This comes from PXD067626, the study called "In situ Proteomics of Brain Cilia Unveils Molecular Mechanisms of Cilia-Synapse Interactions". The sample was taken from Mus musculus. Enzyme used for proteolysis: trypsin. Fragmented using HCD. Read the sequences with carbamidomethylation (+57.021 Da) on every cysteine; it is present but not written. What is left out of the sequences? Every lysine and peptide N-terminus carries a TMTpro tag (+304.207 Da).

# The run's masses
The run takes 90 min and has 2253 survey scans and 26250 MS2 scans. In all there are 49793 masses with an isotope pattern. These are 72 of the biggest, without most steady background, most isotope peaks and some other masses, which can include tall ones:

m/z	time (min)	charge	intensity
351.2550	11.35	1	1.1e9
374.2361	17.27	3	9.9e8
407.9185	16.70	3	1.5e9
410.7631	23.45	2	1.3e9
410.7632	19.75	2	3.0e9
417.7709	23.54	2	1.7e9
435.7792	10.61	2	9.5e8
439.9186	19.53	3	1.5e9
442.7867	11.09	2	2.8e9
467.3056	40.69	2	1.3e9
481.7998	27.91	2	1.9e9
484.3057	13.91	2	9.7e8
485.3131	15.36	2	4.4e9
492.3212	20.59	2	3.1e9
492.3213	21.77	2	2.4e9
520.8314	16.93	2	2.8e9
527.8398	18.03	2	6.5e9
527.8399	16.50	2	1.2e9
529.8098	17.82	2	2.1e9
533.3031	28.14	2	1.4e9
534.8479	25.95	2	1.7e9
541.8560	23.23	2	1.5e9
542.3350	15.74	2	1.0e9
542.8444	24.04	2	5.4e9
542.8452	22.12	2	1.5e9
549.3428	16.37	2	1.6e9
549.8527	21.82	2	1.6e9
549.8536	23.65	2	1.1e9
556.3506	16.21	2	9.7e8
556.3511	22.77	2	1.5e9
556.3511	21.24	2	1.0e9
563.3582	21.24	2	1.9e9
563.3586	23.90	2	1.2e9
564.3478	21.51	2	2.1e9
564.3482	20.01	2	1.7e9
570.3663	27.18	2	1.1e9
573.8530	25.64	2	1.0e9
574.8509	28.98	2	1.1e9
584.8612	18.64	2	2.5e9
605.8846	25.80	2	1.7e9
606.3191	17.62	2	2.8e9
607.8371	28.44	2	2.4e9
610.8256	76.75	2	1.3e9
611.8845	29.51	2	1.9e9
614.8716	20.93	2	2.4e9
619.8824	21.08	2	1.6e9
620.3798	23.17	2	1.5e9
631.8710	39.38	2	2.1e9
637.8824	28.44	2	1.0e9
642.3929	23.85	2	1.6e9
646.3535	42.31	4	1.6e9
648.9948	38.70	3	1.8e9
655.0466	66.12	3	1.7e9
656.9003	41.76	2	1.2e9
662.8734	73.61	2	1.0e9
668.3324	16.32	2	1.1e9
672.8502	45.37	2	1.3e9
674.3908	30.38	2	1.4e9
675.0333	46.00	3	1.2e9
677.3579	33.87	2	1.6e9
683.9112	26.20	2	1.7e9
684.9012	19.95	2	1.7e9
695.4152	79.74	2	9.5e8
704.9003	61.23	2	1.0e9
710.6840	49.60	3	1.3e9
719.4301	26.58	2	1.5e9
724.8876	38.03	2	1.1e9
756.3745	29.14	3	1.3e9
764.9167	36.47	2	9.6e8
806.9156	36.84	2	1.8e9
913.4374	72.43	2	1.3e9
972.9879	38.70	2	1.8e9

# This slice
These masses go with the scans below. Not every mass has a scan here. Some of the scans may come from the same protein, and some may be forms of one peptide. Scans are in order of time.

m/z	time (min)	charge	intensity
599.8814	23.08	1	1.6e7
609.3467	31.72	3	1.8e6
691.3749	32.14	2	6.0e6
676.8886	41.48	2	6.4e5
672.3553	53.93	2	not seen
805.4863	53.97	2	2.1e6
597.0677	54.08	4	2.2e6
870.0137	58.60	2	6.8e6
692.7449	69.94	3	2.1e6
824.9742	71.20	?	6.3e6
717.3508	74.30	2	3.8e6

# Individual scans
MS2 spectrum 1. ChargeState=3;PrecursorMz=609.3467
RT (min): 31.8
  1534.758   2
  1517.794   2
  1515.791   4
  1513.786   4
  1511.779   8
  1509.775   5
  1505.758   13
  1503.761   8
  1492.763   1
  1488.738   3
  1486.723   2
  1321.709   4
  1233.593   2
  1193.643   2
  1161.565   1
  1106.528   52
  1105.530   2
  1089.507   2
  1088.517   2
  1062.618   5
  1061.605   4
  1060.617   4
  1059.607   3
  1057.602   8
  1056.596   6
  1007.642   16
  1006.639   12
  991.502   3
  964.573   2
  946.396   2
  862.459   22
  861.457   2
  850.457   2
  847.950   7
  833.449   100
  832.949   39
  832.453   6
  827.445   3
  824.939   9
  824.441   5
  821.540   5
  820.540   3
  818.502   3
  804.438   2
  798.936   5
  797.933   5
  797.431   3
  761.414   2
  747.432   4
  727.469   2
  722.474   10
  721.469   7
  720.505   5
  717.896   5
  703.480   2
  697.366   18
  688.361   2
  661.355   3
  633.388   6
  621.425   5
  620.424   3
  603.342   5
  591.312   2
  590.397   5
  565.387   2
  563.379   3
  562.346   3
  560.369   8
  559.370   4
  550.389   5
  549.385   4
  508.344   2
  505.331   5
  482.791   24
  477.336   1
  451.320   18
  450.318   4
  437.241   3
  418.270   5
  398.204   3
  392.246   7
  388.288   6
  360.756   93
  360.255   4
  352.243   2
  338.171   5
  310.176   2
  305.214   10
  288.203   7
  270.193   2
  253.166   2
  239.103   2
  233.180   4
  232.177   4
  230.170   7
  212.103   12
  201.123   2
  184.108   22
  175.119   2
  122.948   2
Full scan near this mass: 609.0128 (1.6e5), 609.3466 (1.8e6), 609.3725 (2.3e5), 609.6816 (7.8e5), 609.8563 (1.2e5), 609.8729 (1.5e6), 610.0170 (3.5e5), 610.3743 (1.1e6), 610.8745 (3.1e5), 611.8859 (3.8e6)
Matched peaks:
mz,ion
360.756,y3++
1106.528,b8
482.791,y5++
862.459,b6
451.320,y1
305.214,whole tag
392.246,b1
633.388,b4
590.397,y2-NH3
720.505,y3
717.896,y10++
603.342,parent-H2O+++
505.331,b2
418.270,y4++
1321.709,y9
747.432,b5
991.502,b7
562.346,b3
661.355,y9++
818.502,y4-NH3
688.361,b10++
964.573,y5
352.243,y3-NH3++
703.480,y3-NH3
1193.643,y7
1089.507,b8-NH3
1088.517,b8-H2O
477.336,a2
Candidate peptides:
1. SLGANDEDIRK | 99%

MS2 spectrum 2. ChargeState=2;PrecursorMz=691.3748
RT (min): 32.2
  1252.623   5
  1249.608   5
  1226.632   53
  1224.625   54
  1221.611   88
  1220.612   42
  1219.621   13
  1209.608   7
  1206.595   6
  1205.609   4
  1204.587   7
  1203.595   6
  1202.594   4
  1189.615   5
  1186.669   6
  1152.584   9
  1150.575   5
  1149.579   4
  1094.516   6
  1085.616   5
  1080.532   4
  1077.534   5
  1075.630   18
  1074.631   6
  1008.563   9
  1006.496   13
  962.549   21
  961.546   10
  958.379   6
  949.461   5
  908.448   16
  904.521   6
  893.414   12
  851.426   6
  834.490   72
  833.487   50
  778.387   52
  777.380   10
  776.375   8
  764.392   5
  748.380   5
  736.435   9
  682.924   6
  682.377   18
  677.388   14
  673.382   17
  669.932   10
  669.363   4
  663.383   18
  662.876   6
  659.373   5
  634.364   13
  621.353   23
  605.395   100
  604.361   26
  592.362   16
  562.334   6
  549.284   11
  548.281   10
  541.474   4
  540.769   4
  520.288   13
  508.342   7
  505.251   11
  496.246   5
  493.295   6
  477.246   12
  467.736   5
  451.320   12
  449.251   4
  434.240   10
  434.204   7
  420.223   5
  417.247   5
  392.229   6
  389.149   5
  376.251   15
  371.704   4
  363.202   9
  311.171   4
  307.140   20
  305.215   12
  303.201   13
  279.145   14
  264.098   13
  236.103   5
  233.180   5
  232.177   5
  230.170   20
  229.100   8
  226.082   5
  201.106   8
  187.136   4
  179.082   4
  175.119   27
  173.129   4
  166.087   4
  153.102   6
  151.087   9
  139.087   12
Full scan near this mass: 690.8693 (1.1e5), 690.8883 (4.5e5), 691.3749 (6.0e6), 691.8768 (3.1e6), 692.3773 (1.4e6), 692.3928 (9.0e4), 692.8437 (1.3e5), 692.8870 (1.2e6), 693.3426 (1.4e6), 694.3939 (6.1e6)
Matched peaks:
mz,ion
778.387,y7
175.119,y1
604.361,b3
908.448,b6
376.251,b1
1006.496,y9
305.215,whole tag
893.414,y8
851.426,b5
1189.615,b9-H2O
764.392,b4
Candidate peptides:
1. ALDCSGVTVR | 90%

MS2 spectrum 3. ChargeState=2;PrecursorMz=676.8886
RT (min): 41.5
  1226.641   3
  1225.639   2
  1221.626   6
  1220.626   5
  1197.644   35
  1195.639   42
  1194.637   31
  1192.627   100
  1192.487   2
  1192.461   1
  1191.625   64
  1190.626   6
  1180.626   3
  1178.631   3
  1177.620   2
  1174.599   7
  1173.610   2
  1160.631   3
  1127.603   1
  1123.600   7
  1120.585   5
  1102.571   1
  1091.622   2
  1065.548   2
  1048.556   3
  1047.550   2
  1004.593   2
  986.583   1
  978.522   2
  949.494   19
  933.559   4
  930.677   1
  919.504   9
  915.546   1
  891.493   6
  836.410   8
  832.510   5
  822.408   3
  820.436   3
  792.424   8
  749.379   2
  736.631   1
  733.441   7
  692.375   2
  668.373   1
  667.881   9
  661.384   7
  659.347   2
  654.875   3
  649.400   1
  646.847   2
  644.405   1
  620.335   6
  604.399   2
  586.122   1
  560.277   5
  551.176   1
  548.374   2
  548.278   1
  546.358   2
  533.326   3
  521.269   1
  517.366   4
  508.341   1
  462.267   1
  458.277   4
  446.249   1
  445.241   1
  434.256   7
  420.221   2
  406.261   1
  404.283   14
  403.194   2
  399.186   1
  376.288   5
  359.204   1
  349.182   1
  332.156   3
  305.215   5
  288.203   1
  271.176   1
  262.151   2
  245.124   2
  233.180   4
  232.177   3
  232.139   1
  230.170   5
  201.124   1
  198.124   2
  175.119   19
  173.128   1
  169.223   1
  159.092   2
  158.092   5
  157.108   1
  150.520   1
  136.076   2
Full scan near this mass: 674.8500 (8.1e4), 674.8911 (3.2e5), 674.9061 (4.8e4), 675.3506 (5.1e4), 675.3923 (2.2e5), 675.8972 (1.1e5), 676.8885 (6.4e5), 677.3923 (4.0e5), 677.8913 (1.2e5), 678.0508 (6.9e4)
Matched peaks:
mz,ion
175.119,y1
949.494,y9
404.283,b1
667.881,parent-H2O++
836.410,y8
733.441,b4
620.335,y6
158.092,y1-NH3
376.288,a1
832.510,b5
305.215,whole tag
517.366,b2
933.559,b6
332.156,y3-NH3
749.379,y7
1004.593,b7
245.124,y2-NH3
420.221,y4
262.151,y2
403.194,y4-NH3
604.399,b3
1091.622,b8
521.269,y5
157.108,y1-H2O
986.583,b7-H2O
668.373,parent-NH3++
915.546,b6-H2O
349.182,y3
Candidate peptides:
1. VLSEVTASSR | 99%

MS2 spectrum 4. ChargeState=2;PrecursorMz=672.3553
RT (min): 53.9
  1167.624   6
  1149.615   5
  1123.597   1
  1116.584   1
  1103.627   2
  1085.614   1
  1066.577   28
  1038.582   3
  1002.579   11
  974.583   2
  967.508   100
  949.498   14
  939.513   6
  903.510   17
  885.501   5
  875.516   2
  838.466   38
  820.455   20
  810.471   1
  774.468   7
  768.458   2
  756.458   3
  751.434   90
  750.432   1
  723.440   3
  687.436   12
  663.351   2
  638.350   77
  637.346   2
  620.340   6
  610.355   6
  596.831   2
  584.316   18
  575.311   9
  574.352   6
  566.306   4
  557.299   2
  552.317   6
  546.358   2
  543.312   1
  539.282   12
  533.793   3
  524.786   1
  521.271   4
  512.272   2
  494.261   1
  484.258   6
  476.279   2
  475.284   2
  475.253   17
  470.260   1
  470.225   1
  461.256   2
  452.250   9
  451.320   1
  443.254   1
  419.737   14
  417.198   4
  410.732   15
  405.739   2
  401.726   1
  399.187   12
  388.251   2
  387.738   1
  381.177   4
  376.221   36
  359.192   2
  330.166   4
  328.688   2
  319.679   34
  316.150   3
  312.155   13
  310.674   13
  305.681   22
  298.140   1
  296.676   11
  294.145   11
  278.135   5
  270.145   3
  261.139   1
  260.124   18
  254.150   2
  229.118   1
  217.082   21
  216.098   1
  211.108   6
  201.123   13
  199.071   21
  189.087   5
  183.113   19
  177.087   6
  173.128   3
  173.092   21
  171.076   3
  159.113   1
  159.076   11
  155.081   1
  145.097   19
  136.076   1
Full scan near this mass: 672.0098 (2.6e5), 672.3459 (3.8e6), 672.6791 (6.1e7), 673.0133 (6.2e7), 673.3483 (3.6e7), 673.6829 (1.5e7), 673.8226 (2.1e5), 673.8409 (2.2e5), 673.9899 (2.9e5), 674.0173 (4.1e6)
Matched peaks:
mz,ion
967.508,b6
751.434,b4
638.350,b3
838.466,b5
1066.577,b7
217.082,int. SE
199.071,int. SE-H2O
173.092,int. TA
820.455,b5-H2O
183.113,int. LS-H2O
145.097,int. TA-CO
260.124,y3-H2O
903.510,b6-CH4SO
949.498,b6-H2O
201.123,int. LS
312.155,int. LSE-H2O
687.436,b4-CH4SO
539.282,b2
1002.579,b7-CH4SO
159.076,y2-H2O
452.250,b1
774.468,b5-CH4SO
574.352,b3-CH4SO
610.355,a3
211.108,int. EV-H2O
620.340,b3-H2O
1167.624,b8
177.087,y2
939.513,a6
1149.615,b8-H2O
278.135,y3
189.087,int. SE-CO
330.166,int. LSE
417.198,int. SEVT
521.271,b2-H2O
1038.582,a7
173.128,int. LS-CO
316.150,int. SEV
723.440,a4
359.192,y4-H2O
1103.627,b8-CH4SO
475.284,b2-CH4SO
663.351,parent-H2O++
155.081,int. TA-H2O
810.471,a5
229.118,int. EV
298.140,int. SEV-H2O
Candidate peptides:
1. M(ox)SVLSEVTAS | 99%

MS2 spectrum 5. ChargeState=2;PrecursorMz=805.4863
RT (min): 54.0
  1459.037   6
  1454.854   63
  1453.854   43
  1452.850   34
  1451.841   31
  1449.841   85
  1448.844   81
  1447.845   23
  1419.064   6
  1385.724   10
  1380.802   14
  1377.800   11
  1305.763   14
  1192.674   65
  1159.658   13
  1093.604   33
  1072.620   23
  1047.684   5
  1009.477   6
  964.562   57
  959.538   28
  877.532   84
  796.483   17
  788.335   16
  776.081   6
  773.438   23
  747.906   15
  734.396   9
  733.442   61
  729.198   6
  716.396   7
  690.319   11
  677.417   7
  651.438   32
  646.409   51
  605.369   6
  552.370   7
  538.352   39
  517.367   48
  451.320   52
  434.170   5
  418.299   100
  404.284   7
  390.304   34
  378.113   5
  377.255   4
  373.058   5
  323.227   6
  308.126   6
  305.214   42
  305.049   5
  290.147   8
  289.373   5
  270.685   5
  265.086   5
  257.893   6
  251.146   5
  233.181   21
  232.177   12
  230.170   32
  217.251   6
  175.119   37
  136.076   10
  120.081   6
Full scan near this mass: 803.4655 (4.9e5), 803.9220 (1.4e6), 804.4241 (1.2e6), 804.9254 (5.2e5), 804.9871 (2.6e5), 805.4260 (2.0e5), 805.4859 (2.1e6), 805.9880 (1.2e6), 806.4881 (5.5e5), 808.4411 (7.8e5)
Matched peaks:
mz,ion
418.299,b1
877.532,y5
1192.674,y8
733.442,b4
964.562,y6
451.320,y1
646.409,b3
517.367,b2
305.214,whole tag
538.352,y2
390.304,a1
1093.604,y7
651.438,y3
959.538,b6
1072.620,b7
796.483,parent-H2O++
1159.658,b8
Candidate peptides:
1. IVESPELSK | 99%

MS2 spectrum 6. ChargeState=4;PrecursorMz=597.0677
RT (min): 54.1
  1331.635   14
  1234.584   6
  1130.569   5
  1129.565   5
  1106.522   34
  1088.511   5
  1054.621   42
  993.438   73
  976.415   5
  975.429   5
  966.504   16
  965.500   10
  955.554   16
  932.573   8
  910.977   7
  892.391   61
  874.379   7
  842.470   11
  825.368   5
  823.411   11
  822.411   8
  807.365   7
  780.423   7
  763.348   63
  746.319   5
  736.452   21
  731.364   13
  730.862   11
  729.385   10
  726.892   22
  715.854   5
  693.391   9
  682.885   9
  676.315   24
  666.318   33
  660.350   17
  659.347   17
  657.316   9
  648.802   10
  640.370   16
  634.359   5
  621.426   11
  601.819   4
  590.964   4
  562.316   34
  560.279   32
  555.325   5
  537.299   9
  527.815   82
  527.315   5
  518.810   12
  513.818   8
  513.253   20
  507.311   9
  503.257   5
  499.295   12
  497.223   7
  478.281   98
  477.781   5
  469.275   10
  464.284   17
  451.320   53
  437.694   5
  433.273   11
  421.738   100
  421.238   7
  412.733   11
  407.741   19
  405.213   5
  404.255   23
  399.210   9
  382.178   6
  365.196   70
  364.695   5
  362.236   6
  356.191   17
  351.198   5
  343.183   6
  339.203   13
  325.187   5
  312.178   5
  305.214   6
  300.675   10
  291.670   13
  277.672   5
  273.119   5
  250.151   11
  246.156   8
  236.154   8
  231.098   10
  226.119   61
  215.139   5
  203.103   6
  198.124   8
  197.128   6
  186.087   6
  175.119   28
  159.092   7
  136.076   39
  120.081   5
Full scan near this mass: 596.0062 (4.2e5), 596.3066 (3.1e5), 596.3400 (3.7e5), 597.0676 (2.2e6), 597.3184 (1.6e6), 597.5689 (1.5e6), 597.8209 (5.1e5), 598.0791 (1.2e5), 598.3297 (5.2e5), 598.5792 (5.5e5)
Matched peaks:
mz,ion
421.738,b5++
478.281,b6++
527.815,b7++
993.438,y8
365.196,b4++
763.348,y6
226.119,int. PQ
892.391,y7
1054.621,b7
136.076,immonium Y
1106.522,y9
666.318,y11++
175.119,y1
676.315,y5
513.253,y4
356.191,b4-H2O++
955.554,b6
640.370,b9++
1331.635,y11
291.670,b3-H2O++
339.203,int. PQL
499.295,b2
518.810,b7-H2O++
842.470,b5
412.733,b5-H2O++
250.151,b2++
231.098,int. TE
300.675,b3++
729.385,b4
469.275,b6-H2O++
399.210,y3
657.316,y11-H2O++
198.124,int. PQ-CO
874.379,y7-H2O
497.223,y8++
203.103,int. TE-CO
1234.584,y10
362.236,b1
305.214,whole tag
197.128,int. VP
382.178,y6++
975.429,y8-H2O
312.178,y2
976.415,y8-NH3
715.854,y12++
325.187,int. VPQ
746.319,y6-NH3
437.694,y7-H2O++
1088.511,y9-H2O
215.139,int. LT
Candidate peptides:
1. GHTEIIVPQLTESYNSHR | 99%

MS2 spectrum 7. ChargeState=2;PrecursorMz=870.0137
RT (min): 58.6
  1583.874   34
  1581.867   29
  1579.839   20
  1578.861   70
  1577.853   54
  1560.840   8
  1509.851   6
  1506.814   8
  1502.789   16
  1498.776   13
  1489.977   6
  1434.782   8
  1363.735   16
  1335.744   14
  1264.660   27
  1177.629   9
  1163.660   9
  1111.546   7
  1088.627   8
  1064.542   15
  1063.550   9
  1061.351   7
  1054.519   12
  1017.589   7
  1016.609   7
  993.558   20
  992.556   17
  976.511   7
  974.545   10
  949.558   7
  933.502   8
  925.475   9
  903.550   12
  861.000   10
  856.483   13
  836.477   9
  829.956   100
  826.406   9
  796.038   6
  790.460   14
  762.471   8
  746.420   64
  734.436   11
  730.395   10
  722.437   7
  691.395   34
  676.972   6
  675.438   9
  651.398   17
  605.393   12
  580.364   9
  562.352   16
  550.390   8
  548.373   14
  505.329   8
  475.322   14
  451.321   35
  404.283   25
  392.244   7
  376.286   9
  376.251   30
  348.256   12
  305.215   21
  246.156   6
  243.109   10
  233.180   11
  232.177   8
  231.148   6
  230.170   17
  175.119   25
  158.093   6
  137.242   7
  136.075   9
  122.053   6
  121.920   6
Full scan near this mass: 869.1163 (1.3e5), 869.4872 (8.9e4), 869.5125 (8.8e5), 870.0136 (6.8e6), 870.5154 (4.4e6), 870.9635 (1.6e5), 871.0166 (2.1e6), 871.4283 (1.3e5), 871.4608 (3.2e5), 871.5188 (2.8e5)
Matched peaks:
mz,ion
451.321,y1
691.395,b4
404.283,b1
305.215,whole tag
651.398,y3
562.352,y2-H2O
790.460,b5
548.373,a3
1335.744,y10
903.550,b6
861.000,parent-H2O++
836.477,y5
376.286,a1
1163.660,y8
580.364,y2
1088.627,b8
505.329,b2
762.471,a5
949.558,y6
722.437,y4
1017.589,b7
Candidate peptides:
1. VTADVINAAEK | 99%

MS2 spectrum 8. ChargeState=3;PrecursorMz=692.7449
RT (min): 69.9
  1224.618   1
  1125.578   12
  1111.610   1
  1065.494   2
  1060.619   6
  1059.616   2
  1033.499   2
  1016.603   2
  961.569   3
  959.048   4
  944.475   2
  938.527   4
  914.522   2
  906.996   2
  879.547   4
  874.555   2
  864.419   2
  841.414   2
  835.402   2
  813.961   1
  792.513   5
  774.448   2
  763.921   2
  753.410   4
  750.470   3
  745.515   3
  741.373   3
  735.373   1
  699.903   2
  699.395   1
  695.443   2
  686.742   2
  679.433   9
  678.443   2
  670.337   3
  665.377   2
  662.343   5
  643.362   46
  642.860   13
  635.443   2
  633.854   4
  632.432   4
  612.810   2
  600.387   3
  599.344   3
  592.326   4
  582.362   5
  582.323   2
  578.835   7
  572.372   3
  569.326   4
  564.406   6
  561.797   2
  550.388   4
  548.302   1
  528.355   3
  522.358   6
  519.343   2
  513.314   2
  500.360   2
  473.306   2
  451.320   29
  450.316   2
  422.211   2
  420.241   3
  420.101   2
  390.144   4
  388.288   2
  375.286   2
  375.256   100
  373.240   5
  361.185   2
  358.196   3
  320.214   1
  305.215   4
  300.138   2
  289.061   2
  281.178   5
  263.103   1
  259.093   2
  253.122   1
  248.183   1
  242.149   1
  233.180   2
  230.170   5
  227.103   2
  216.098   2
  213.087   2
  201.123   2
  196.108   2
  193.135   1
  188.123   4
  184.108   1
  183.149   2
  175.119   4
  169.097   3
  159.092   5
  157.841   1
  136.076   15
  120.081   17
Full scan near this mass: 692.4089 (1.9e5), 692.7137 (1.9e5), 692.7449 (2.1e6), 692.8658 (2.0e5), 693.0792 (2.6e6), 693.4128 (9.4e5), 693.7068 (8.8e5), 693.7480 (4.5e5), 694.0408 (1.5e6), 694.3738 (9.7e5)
Matched peaks:
mz,ion
451.320,y1
642.860,b9++
679.433,y3
1060.619,b7
792.513,y4
550.388,y2
633.854,b9-H2O++
879.547,y5
632.432,b3
305.215,whole tag
599.344,b8++
745.515,b4
763.921,b11++
519.343,b2
1016.603,y6
874.555,b5
686.742,parent-H2O+++
699.903,b10++ isotope
699.395,b10++
Candidate peptides:
1. TLILEGEHSIEVK | 99%

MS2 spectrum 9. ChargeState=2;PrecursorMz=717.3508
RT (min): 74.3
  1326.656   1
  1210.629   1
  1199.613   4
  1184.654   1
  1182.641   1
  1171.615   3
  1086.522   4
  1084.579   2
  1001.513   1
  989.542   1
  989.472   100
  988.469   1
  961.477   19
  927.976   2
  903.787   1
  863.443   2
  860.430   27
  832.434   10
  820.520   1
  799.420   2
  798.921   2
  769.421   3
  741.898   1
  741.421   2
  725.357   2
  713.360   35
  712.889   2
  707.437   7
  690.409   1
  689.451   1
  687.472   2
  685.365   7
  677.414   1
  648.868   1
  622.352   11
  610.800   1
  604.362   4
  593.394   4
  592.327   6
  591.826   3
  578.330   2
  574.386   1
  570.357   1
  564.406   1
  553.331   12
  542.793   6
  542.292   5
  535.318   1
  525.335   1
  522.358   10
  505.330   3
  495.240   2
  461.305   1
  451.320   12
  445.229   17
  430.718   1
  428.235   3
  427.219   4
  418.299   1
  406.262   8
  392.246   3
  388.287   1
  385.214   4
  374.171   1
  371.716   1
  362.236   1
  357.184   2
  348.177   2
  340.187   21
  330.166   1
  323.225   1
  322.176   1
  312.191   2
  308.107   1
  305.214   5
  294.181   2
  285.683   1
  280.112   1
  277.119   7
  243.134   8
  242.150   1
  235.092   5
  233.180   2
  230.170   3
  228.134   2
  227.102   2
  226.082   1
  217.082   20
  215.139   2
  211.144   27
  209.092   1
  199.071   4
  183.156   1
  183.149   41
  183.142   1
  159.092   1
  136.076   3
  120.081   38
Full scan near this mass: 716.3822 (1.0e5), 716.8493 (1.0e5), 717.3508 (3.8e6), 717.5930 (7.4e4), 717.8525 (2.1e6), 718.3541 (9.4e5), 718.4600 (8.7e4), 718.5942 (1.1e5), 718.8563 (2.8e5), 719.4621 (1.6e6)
Matched peaks:
mz,ion
989.472,b5
183.149,int. PL-CO
120.081,immonium F
713.360,b3
211.144,int. PL
860.430,b4
340.187,int. EPL
217.082,y2-H2O
961.477,a5
445.229,y4
553.331,b2
832.434,a4
406.262,b1
243.134,int. LE
685.365,a3
277.119,int. FE
305.214,whole tag
235.092,y2
1199.613,b7
1086.522,b6
427.219,y4-H2O
1171.615,a7
215.139,int. LE-CO
348.177,y3
227.102,int. EP
525.335,a2
374.171,int. FEP
322.176,int. EPL-H2O
209.092,int. EP-H2O
535.318,b2-H2O
330.166,y3-H2O
308.107,int. FC
280.112,int. FC-CO
Candidate peptides:
1. TFCFEPLES | 99%

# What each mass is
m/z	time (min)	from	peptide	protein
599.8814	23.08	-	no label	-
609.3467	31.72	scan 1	SLGANDEDIRK	Armc8
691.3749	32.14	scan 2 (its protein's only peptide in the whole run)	ALDCSGVTVR	Naprt (rests on one peptide)
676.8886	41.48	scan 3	VLSEVTASSR	Armc8
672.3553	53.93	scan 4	M(ox)SVLSEVTAS	Armc8
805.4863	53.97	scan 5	IVESPELSK	Sec23ip
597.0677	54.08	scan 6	GHTEIIVPQLTESYNSHR	Uba6
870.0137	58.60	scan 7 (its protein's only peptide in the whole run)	VTADVINAAEK	Phgdh (rests on one peptide)
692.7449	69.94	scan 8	TLILEGEHSIEVK	Armc8
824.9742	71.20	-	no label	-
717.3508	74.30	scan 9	TFCFEPLES	Uba6

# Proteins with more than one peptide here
- Scans 1, 3, 4 and 8: 4 peptides of Armadillo repeat-containing protein 8 (Armc8, Q9DBR3). These scans cover residues 11-22, 367-377 and 561-573 of its 673 residues.
- Scans 6 and 9: 2 peptides of Ubiquitin-like modifier-activating enzyme 6 (Uba6, Q8C7R4). These scans cover residues 296-304 and 598-615 of its 1053 residues.